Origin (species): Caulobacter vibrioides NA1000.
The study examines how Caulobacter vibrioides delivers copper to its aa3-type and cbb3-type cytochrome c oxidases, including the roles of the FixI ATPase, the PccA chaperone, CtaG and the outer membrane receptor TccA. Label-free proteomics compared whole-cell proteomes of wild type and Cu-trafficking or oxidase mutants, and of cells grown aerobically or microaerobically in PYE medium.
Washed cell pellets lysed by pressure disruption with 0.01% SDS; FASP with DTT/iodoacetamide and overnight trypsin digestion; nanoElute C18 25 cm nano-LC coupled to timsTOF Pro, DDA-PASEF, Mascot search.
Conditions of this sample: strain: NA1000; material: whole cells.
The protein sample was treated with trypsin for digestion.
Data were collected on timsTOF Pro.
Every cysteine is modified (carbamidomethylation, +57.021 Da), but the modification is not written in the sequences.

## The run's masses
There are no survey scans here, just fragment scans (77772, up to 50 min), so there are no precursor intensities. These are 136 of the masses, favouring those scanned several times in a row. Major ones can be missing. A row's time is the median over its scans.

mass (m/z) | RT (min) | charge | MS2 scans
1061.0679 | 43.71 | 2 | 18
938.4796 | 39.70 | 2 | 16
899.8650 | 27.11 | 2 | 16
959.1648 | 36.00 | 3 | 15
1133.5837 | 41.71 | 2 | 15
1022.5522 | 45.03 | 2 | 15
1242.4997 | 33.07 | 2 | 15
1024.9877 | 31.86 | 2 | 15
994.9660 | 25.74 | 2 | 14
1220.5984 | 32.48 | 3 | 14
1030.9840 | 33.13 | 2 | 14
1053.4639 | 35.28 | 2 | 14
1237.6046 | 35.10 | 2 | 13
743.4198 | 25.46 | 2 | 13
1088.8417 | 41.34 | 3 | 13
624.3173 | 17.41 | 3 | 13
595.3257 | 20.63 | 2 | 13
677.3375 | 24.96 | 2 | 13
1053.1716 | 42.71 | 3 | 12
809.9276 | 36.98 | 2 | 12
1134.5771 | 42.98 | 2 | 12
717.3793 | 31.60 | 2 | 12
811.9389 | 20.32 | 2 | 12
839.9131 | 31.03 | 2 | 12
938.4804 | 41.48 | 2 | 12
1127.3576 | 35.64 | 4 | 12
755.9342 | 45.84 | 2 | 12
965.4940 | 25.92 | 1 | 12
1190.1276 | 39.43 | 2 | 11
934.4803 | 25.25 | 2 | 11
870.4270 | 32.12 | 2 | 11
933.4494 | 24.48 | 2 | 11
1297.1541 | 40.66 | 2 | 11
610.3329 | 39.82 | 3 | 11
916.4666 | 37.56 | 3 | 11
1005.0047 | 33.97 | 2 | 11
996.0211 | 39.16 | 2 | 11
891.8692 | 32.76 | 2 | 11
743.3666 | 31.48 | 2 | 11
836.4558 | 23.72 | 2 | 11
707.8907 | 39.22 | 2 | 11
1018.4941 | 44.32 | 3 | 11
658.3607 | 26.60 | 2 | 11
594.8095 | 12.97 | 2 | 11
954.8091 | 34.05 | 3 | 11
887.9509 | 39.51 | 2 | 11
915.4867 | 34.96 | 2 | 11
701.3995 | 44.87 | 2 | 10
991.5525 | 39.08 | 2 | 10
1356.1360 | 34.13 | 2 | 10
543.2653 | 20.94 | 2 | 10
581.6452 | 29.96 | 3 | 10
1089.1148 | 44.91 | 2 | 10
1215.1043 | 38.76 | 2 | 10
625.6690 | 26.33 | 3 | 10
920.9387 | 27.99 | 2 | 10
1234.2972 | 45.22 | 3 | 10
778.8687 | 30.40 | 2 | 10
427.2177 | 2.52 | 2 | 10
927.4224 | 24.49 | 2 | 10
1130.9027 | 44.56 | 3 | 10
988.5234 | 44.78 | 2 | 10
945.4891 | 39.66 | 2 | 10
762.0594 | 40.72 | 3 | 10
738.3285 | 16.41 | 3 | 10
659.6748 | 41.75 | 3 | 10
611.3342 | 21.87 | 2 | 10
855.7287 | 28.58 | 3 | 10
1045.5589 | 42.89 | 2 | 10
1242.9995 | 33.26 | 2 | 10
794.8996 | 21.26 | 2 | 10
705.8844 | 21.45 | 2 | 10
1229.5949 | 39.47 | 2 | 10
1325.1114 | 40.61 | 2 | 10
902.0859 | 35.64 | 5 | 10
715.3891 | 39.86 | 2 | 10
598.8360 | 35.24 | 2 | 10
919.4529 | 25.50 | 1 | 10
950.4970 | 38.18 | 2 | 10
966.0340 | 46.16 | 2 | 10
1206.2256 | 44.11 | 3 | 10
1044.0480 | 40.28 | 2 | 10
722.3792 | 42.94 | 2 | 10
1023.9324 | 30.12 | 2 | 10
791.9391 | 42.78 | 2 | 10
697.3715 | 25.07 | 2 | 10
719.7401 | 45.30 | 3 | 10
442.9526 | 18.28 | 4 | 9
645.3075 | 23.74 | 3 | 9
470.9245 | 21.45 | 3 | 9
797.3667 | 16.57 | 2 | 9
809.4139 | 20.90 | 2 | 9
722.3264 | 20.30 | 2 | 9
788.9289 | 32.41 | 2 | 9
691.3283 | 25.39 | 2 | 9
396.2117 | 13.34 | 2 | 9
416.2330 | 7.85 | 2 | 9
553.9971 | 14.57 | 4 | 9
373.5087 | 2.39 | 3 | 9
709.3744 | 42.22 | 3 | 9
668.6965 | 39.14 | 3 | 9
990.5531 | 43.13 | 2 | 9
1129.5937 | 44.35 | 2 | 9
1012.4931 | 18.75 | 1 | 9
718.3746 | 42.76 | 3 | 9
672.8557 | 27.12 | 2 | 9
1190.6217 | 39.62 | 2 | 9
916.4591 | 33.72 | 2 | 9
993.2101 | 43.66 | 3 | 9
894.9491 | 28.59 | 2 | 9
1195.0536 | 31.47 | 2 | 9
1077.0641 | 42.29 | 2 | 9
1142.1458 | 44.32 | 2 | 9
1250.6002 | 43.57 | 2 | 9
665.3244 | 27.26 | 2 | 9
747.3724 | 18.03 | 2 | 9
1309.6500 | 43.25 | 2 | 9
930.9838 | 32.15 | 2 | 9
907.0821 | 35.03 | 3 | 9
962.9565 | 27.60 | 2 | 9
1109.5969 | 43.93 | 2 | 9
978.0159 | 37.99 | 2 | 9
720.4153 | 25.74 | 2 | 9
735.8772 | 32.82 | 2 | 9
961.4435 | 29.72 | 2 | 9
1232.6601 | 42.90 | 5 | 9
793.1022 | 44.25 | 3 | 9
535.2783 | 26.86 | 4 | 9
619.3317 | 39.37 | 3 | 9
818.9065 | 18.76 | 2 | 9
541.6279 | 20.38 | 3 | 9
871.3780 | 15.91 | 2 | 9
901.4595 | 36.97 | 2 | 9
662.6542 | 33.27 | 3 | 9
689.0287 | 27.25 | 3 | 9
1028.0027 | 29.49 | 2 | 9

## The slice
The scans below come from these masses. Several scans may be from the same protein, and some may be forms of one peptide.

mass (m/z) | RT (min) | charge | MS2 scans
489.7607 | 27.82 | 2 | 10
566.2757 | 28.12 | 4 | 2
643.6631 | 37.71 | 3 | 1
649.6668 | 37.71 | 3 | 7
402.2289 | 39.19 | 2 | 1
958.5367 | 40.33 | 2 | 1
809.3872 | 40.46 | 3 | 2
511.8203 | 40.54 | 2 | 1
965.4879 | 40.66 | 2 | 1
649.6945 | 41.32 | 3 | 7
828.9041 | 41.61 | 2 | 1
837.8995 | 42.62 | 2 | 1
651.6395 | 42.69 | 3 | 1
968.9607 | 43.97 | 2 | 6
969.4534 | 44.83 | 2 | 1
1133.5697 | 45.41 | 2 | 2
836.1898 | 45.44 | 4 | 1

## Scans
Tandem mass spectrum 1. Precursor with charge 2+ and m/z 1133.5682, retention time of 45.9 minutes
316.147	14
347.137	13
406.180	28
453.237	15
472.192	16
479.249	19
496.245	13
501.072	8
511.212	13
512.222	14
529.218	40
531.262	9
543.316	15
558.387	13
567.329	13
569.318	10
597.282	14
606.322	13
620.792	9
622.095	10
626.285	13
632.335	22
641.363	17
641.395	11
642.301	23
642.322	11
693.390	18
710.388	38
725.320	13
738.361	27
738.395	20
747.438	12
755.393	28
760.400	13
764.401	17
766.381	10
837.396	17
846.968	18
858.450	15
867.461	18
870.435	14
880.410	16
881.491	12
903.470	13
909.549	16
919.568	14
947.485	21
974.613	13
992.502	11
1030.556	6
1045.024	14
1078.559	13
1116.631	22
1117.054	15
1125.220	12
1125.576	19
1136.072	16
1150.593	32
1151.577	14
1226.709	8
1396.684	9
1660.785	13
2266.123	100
Interpreted peaks: 2266.123 precursor | 529.218 b5 | 1150.593 y12 | 755.393 b7 | 738.361 b7-NH3 | 642.301 b6 | 764.401 y8 | 870.435 b8 | 511.212 b5-H2O | 992.502 y10 | 1396.684 y14
Best hit: DGDQLLIDFVGTIDGVEFAGGK
Conf.: 90%
Next best: none found

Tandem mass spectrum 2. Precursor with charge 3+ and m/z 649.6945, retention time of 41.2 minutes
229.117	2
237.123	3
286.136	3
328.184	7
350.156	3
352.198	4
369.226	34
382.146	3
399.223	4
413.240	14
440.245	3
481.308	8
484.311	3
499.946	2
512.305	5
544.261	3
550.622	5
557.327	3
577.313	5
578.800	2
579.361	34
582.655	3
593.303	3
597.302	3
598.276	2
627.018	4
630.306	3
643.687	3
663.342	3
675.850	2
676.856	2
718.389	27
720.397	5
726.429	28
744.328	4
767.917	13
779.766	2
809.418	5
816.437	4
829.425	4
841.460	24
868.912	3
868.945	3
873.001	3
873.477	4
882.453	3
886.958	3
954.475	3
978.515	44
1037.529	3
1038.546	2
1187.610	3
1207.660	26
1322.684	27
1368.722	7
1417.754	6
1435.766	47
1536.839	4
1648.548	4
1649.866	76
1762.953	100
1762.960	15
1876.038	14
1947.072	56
Interpreted peaks: 1762.953 y15 | 1649.866 y14 | 1947.072 precursor | 1435.766 y12 | 978.515 y8 | 369.226 y3 | 579.361 y5 | 726.429 y6 | 718.389 y12^2 | 1322.684 y11 | 1207.660 y10 | 841.460 b8 | 1876.038 y16 | 413.240 b4 | 767.917 y13^2 | 1368.722 b12 | 328.184 internal LDV | 1417.754 y12-H2O | 512.305 b5 | 550.622 y14^3 | 873.477 y15-NH3^2 | 352.198 y3-NH3 | 816.437 y14-H2O^2 | 484.311 a5 | 643.687 precursor-H2O^3 | 229.117 internal LD | 675.850 b12-H2O^2
Best hit: ALLDVLDTKHDFPLPPR
Conf.: 99%
Next best: none found

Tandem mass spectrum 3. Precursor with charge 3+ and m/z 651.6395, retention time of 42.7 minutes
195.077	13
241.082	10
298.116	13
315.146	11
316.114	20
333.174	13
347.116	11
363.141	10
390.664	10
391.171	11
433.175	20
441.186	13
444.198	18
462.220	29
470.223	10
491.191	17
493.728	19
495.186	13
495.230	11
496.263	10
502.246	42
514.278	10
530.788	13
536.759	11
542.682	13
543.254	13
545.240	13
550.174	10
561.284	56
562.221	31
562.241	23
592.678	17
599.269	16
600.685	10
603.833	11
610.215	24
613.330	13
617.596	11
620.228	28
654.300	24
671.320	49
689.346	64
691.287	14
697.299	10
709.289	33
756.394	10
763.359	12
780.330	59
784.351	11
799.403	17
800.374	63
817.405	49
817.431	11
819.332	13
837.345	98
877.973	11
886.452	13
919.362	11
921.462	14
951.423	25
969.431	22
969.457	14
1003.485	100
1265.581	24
Interpreted peaks: 1003.485 y8 | 837.345 b8 | 689.346 y6 | 800.374 y7-NH3 | 780.330 b7 | 561.284 y5 | 817.405 y7 | 502.246 y8^2 | 709.289 b6 | 562.221 b5 | 462.220 y4 | 433.175 b4 | 316.114 internal DAE | 493.728 y8-NH3^2 | 333.174 y3 | 819.332 b8-H2O | 315.146 internal WQ
Best hit: M[Oxidation]VDAEFAGIWQQVEADK
Conf.: 99%
Next best: none found

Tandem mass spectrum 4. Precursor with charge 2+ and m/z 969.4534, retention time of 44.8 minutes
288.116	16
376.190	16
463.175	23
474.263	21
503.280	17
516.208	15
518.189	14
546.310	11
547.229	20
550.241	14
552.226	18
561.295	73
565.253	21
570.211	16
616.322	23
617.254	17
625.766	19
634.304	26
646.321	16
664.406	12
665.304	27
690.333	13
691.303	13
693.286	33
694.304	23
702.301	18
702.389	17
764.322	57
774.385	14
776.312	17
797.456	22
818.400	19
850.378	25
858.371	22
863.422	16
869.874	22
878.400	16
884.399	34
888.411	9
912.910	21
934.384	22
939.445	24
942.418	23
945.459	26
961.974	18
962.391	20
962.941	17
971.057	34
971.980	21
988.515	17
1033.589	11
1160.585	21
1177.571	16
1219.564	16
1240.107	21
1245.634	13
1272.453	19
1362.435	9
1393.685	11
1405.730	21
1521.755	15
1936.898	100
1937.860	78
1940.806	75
Interpreted peaks: 561.295 y5 | 764.322 b7 | 693.286 b6 | 665.304 a6 | 818.400 y7 | 1521.755 y13 | 690.333 y6 | 1245.634 y11
Best hit: MVDAEFAGIWQQ[Deamidated]VEADK
Conf.: 45%
Next best: none found

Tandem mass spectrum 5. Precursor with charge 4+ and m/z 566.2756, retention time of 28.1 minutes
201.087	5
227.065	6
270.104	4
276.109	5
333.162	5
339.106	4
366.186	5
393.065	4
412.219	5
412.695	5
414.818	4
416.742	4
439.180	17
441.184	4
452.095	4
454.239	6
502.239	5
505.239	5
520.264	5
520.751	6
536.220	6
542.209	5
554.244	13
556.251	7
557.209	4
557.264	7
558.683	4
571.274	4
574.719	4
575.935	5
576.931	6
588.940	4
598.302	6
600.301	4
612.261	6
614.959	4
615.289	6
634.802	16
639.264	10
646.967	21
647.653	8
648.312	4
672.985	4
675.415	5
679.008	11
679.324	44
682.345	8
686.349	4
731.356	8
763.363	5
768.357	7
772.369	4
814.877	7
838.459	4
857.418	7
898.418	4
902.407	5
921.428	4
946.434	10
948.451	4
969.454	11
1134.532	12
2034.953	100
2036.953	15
Interpreted peaks: 2034.953 y17 | 439.180 internal PPED | 634.802 y10^2 | 554.244 y4 | 969.454 y16^2 | 639.264 internal PPEDAE | 682.345 y5 | 333.162 y5-NH3^2 | 542.209 internal PEDAE | 763.363 y12^2 | 571.274 y14^3 | 648.312 b7-H2O
Best hit: GGLPPEDAEKTEDQLKDEYK
Conf.: 90%
Next best: none found

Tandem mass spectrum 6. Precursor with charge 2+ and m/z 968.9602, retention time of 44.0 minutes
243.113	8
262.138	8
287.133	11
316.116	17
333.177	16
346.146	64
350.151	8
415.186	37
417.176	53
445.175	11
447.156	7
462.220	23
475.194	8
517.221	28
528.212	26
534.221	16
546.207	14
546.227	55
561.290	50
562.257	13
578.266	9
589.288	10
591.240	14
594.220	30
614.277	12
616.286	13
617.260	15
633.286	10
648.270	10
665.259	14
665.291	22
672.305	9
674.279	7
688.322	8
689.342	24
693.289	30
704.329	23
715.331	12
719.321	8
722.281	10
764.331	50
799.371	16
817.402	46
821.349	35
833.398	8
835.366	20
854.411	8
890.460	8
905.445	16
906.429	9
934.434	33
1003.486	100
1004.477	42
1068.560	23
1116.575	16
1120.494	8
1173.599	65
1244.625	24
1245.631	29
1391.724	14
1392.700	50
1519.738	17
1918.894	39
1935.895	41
Compared with scan 3, this peptide measures about 15.99 Da lighter. Shared peaks include that scan's y3, y4, y5, y6, y7 and y8. Moved by the same mass: that scan's b4 to 417.176, b5 to 546.227, b6 to 693.289, b7 to 764.331, b8 to 821.349.
Interpreted peaks: 1003.486 y8 | 1173.599 y10 | 346.146 b3 | 546.227 b5 | 417.176 b4 | 561.290 y5 | 764.331 b7 | 817.402 y7 | 821.349 b8 | 934.434 b9 | 693.289 b6 | 1245.631 y11 13C | 528.212 b5-H2O | 689.342 y6 | 1244.625 y11 | 462.220 y4 | 665.291 a6 | 316.116 internal DAE | 333.177 y3 | 1116.575 y9 | 1120.494 b10 | 262.138 y2
Best hit: MVDAEFAGIWQQVEADK
Conf.: 99%
Next best: none found

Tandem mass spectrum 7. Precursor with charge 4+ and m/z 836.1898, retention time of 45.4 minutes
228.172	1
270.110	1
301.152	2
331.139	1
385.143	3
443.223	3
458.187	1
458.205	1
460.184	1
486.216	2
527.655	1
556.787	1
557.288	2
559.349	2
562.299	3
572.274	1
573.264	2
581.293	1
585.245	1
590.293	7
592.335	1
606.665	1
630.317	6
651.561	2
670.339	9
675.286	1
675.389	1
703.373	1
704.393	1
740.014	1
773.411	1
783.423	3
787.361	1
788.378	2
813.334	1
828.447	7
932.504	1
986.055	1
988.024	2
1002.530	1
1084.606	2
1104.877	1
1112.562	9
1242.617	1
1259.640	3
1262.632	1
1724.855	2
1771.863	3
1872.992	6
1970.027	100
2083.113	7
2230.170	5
Interpreted peaks: 1970.027 y19 | 1112.562 b12 | 670.339 b7 | 828.447 y8 | 2083.113 y20 | 1872.992 y18 | 2230.170 y21 | 1259.640 b13 | 783.423 b8 | 1084.606 y11 | 559.349 y5 | 704.393 y14-NH3^2 | 458.187 b5 | 228.172 y2-H2O | 592.335 y12^2 | 270.110 internal PGD | 1242.617 b13-NH3
Best hit: AEGAELVLGSGQFIPGFEDQLVGAKPGDDVVVK
Conf.: 90%
Next best: none found

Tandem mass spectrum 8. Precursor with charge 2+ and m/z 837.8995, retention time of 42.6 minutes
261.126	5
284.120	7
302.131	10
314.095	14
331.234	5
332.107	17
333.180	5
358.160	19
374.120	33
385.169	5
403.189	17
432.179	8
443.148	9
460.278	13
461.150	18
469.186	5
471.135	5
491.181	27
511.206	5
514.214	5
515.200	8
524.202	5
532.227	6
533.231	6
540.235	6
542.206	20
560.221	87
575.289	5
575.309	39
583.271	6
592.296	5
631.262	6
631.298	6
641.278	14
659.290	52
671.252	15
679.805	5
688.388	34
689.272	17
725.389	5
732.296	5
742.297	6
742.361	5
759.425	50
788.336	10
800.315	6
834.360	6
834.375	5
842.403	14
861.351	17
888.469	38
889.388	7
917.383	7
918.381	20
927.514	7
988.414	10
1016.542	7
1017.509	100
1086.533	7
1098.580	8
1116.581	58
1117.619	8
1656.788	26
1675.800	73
Interpreted peaks: 560.221 b5 | 659.290 b6 | 759.425 y7 | 575.309 y5 | 888.469 y8 | 688.388 y6 | 374.120 internal DEE | 542.206 b5-H2O | 358.160 internal EEV | 461.150 internal SDEE | 332.107 internal SDE | 641.278 b6-H2O | 460.278 y4 | 532.227 a5 | 631.298 a6 | 331.234 y3
Best hit: VSDEEVQEALDELAK
Conf.: 90%
Next best: none found

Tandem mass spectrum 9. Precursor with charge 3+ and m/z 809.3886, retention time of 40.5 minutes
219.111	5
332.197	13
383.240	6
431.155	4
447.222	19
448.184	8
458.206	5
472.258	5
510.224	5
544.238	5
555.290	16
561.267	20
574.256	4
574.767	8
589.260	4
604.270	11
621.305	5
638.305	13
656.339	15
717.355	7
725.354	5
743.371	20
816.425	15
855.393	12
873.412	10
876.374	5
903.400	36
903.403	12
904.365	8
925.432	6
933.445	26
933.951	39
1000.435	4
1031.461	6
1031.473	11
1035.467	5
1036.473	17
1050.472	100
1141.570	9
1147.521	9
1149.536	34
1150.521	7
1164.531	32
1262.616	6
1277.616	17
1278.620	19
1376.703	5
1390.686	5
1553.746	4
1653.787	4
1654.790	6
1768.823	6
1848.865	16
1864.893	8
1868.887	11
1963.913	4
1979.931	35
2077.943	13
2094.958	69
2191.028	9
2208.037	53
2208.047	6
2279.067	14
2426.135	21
Interpreted peaks: 1050.472 y9 | 2094.958 y18 | 2208.037 y19 | 933.951 y16^2 13C | 903.400 y8 | 1979.931 y17 | 1149.536 y10 | 1164.531 b10 | 933.445 y16^2 | 2426.135 precursor | 561.267 b5 | 743.371 y7 | 1278.620 b11 13C | 447.222 b4 | 1277.616 b11 | 1036.473 b9 | 555.290 y5 | 1848.865 y16-NH3 | 656.339 y6 | 2279.067 y20 | 2077.943 y18-NH3 | 332.197 b3 | 855.393 b8-H2O | 604.270 internal PNTYQ | 873.412 b8 | 2191.028 y19-NH3 | 1147.521 b10-NH3 | 717.355 internal PNTYQL | 383.240 y3 | 1768.823 y15 | 1654.790 y14 | 1262.616 y11 | 544.238 b5-NH3 | 1390.686 y12 | 725.354 y7-H2O | 219.111 b2 | 1553.746 y13
Best hit: FALDNPNTYQLVFCSTGDHVK
Conf.: 99%
Next best: none found

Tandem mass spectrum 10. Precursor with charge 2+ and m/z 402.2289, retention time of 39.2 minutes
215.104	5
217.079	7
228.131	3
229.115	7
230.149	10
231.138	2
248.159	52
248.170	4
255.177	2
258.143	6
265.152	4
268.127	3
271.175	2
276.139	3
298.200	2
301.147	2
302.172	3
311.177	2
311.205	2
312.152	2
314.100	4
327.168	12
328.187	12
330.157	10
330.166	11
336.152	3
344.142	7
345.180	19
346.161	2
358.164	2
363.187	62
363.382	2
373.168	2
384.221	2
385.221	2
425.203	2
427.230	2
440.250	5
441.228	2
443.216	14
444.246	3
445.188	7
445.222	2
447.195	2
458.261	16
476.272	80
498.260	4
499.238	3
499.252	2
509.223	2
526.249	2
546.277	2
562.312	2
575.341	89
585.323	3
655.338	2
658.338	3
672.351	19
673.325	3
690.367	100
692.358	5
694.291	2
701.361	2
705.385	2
Interpreted peaks: 690.367 y6 | 575.341 y5 | 476.272 y4 | 363.187 y3 | 248.159 y2 | 345.180 y3-H2O | 672.351 y6-H2O | 458.261 y4-H2O | 443.216 internal DVLD | 328.187 b3 | 330.166 internal LDT | 230.149 y2-H2O | 229.115 b2 | 215.104 internal DV | 312.152 internal LDT-H2O | 346.161 y3-NH3 | 231.138 y2-NH3
Best hit: LDVLDTK
Conf.: 99%
Next best: none found

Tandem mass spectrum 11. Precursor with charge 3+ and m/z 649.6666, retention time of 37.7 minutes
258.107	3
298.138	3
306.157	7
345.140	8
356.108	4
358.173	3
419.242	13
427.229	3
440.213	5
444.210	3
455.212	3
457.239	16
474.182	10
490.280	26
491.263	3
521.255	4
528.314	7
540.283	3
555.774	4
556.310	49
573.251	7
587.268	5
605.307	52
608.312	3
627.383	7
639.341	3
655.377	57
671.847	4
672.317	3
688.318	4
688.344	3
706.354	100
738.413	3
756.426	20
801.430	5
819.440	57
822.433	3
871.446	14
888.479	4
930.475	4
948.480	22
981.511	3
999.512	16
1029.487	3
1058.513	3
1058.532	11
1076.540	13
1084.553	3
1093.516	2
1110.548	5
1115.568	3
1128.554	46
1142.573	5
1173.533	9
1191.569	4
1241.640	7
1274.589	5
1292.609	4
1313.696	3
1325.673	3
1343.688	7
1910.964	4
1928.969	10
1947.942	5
Interpreted peaks: 706.354 y6 | 655.377 b6 | 819.440 y7 | 605.307 y5 | 556.310 b5 | 1128.554 b10 | 490.280 y4 | 948.480 y8 | 756.426 b7 | 457.239 b4 | 999.512 b9 | 871.446 b8 | 419.242 y3 | 1076.540 y9 | 1058.532 y9-H2O | 474.182 internal TDQE | 345.140 internal TDQ | 528.314 a5 | 1241.640 b11 | 627.383 a6 | 306.157 y2 | 440.213 b4-NH3 | 1110.548 b10-H2O | 801.430 y7-H2O | 555.774 b10-H2O^2 | 1292.609 y11 | 671.847 b12^2 | 930.475 y8-H2O | 1191.569 y10 | 738.413 b7-H2O | 427.229 b8-H2O^2 | 444.210 internal VTDQ | 688.344 y6-H2O | 358.173 b3 | 258.107 internal QE
Best hit: KNDVVVTDQELTDAIMR
Conf.: 99%
Next best: none found

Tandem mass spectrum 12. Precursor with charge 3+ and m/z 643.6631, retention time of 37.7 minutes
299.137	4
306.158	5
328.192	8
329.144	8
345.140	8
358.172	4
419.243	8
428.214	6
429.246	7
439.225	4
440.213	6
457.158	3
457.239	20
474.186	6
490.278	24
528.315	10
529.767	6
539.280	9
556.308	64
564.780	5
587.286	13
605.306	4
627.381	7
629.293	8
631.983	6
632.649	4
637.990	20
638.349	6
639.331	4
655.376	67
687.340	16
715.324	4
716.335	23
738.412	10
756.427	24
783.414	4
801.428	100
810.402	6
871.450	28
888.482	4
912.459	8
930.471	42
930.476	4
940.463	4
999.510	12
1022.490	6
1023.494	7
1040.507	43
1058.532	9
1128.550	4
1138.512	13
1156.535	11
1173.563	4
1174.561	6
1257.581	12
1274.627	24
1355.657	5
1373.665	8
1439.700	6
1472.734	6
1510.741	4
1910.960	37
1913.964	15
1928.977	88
Against scan 11, this peptide measures about 18.01 Da lighter. Recurring here: scan 11's b7, b8, b9, b10, y2, y3, y4 and y5. Shifted by that mass: that scan's y7 to 801.428, y8 to 930.471, y9 to 1058.532, y10 to 1173.563.
Interpreted peaks: 801.428 y7 | 1928.977 precursor | 655.376 b6 | 556.308 b5 | 1040.507 y9-H2O | 930.471 y8 | 871.450 b8 | 756.427 b7 | 490.278 y4 | 637.990 precursor-NH3^3 | 457.239 b4 | 687.340 y12^2 | 587.286 y10^2 | 1257.581 y11-NH3 | 999.510 b9 | 1156.535 y10-NH3 | 528.315 a5 | 738.412 b7-H2O | 539.280 b5-NH3 | 1058.532 y9 | 629.293 y11-NH3^2 | 1373.665 y12 | 419.243 y3 | 328.192 b6^2 | 912.459 y8-H2O | 345.140 internal TDQ | 329.144 internal NDV | 627.381 a6 | 429.246 a4 | 638.349 b6-NH3 | 440.213 b4-NH3 | 474.186 internal TDQE | 1439.700 b13 | 428.214 internal NDVV | 529.767 y9^2 | 1472.734 y13 | 306.158 y2 | 564.780 b10^2 | 1355.657 y12-H2O | 358.172 b3 | 1128.550 b10 | 1173.563 y10 | 783.414 y7-H2O | 1510.741 b14 | 439.225 b4-H2O | 605.306 y5
Best hit: KNDVVVTDQELT[Dehydrated]DAIMR
Conf.: 60%
Next best: KNDVVVTDQELTD[Dehydrated]AIMR [30%]

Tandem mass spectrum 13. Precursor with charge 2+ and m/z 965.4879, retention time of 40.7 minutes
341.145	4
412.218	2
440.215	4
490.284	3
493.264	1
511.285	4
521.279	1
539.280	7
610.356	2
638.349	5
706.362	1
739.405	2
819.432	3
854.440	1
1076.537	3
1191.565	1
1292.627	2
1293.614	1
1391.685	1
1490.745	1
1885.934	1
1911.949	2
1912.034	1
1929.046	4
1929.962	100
Against scan 11, this peptide measures about 17.02 Da lighter. Shared peaks include scan 11's y4, y6, y7, y9, y10 and y11. Shifted by that mass: scan 11's b4 to 440.215, b5 to 539.280, b6 to 638.349, b7 to 739.405, b8 to 854.440.
Interpreted peaks: 1929.962 precursor | 539.280 b5 | 638.349 b6 | 440.215 b4 | 341.145 b3 | 511.285 a5 | 1076.537 y9 | 490.284 y4 | 819.432 y7 | 1292.627 y11 | 739.405 b7 | 610.356 a6 | 412.218 a4 | 706.362 y6 | 1191.565 y10 | 1391.685 y12 | 521.279 b5-H2O | 854.440 b8 | 1490.745 y13
Best hit: KN[Ammonia-loss]DVVVTDQELTDAIMR
Conf.: 60%
Next best: none found

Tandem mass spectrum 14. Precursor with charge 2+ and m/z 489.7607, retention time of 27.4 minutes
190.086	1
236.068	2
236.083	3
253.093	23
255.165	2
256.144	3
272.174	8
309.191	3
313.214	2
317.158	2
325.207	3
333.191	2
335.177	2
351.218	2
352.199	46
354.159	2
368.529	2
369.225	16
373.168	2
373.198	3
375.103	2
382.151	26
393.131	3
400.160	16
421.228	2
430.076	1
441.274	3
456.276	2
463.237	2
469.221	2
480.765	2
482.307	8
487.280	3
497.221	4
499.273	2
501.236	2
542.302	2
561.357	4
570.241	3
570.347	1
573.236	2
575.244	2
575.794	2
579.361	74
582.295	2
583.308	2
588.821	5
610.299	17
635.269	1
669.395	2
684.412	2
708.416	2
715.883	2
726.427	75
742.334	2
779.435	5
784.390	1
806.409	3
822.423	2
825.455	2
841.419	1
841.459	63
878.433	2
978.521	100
Relative to scan 2, this peptide measures about 968.55 Da lighter. Shared peaks include that scan's y3, y5 and y6. Moved by the same mass: scan 2's b12 to 400.160 (b3 here).
Interpreted peaks: 978.521 precursor | 726.427 y6 | 579.361 y5 | 841.459 y7 | 352.199 y3-NH3 | 382.151 b3-H2O | 253.093 b2 | 610.299 b5 | 400.160 b3 | 369.225 y3 | 272.174 y2 | 482.307 y4 | 497.221 b4 | 480.765 precursor-H2O^2 | 421.228 y7^2 | 469.221 a4
Best hit: HDFPLPPR
Conf.: 99%
Next best: none found

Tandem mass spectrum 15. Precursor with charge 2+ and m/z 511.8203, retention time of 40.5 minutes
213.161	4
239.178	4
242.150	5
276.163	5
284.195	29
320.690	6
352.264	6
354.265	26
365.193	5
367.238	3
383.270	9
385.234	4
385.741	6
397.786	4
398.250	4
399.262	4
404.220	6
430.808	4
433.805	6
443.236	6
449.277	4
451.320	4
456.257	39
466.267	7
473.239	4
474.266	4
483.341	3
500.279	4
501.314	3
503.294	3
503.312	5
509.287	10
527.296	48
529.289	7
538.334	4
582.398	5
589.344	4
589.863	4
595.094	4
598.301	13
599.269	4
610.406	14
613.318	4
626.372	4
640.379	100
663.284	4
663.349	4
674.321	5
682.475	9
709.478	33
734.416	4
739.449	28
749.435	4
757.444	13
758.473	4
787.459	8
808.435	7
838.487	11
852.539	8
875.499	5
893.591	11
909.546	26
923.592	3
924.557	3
Interpreted peaks: 640.379 y6 | 527.296 y5 | 456.257 y4 | 284.195 b3 | 739.449 y7 | 909.546 y9 | 509.287 y5-H2O | 383.270 b4 | 852.539 y8 | 320.690 y6^2 | 503.312 precursor-NH3^2 | 213.161 internal LV
Best hit: LGLVLAE[Dehydrated]IGR
Conf.: 80%
Next best: none found

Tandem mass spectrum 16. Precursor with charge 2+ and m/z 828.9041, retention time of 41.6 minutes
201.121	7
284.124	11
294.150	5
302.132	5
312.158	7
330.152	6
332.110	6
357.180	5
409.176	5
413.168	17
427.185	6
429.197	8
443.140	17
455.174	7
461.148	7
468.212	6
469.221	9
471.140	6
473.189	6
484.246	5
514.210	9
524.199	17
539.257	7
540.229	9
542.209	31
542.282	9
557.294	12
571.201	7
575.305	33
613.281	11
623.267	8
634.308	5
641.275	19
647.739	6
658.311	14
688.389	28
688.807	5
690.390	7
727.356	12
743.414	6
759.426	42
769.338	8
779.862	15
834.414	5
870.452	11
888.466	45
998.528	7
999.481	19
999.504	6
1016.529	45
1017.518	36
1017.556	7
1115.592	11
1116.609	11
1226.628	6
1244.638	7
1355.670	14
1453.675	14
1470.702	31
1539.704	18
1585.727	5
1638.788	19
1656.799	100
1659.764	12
Compared with scan 8, the neutral mass is about 17.99 Da lighter. Shared peaks include that scan's y5, y6, y7 and y8.
Interpreted peaks: 1656.799 precursor | 1016.529 y9 | 888.466 y8 | 759.426 y7 | 575.305 y5 | 542.209 b5 | 1470.702 y13 | 688.389 y6 | 641.275 b6 | 1539.704 y14-H2O | 443.140 internal SDE[Dehydrated]E | 524.199 b5-H2O | 413.168 b4 | 1355.670 y12 | 1453.675 y13-NH3 | 557.294 y5-H2O | 870.452 y8-H2O | 613.281 a6 | 284.124 b3-H2O | 1115.592 y10 | 769.338 b7 | 623.267 b6-H2O | 429.197 internal EALD | 998.528 y9-H2O | 1244.638 y11 | 455.174 internal DE[Dehydrated]EV | 201.121 y2-NH3 | 468.212 internal E[Dehydrated]EVQ | 999.504 y9-NH3 | 1226.628 y11-H2O | 302.132 b3 | 357.180 internal EVQ
Best hit: VSDE[Dehydrated]EVQEALDELAK
Conf.: 80%
Next best: VSD[Dehydrated]EEVQEALDELAK [5%]

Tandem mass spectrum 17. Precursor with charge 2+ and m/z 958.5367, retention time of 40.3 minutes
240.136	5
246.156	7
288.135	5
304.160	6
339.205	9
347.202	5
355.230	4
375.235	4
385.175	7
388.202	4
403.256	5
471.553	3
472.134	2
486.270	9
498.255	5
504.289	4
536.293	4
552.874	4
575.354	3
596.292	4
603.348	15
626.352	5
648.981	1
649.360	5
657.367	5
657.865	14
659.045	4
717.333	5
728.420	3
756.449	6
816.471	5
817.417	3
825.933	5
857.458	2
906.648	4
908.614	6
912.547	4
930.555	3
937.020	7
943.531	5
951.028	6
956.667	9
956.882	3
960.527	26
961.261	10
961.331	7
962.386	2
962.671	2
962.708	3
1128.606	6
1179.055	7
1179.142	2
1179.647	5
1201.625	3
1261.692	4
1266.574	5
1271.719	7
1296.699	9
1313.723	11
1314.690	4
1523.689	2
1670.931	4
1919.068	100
Interpreted peaks: 603.348 b6 | 1313.723 y12 | 486.270 b5-H2O | 1296.699 y12-NH3 | 246.156 y2 | 1128.606 y10-NH3 | 304.160 b3 | 816.471 y7 | 657.367 y12^2 | 1670.931 b16 | 504.289 b5 | 575.354 a6
Best hit: VFGVTVPASELATRLEAR
Conf.: 90%
Next best: none found

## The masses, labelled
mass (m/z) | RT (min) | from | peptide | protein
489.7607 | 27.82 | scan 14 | HDFPLPPR | tig
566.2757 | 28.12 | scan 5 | GGLPPEDAEKTEDQLKDEYK | tig
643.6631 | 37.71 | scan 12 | KNDVVVTDQELT[Dehydrated]DAIMR (site uncertain) | tig
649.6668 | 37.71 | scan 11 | KNDVVVTDQELTDAIMR | tig
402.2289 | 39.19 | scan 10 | LDVLDTK | tig
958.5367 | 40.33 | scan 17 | VFGVTVPASELATRLEAR | tig
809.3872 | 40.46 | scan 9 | FALDNPNTYQLVFCSTGDHVK | TetR-family transcriptional regulator (A0A0H3C8Z6)
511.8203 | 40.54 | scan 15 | LGLVLAE[Dehydrated]IGR (uncertain) | tig, if the peptide is right
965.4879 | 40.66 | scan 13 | KN[Ammonia-loss]DVVVTDQELTDAIMR (uncertain) | tig, if the peptide is right
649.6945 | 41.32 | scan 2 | ALLDVLDTKHDFPLPPR | tig
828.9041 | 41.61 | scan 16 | VSDE[Dehydrated]EVQEALDELAK (site uncertain) | tig
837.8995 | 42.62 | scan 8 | VSDEEVQEALDELAK | tig
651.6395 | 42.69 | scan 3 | M[Oxidation]VDAEFAGIWQQVEADK | tig
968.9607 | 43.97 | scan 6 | MVDAEFAGIWQQVEADK | tig
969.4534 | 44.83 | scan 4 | MVDAEFAGIWQQ[Deamidated]VEADK (only a guess) | tig, if the peptide is right
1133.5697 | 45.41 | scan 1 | DGDQLLIDFVGTIDGVEFAGGK | tig
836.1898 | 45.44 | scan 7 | AEGAELVLGSGQFIPGFEDQLVGAKPGDDVVVK | tig

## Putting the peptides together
- Scans 1, 2, 3, 5, 6, 7, 8, 10, 11, 12, 14, 16 and 17: 10 peptides of Trigger factor (tig, B8GX17). These scans cover residues 14-31, 137-151, 168-222, 295-328, 331-350 and 369-385 of its 452 residues. Scans 4, 13 and 15 may belong here too.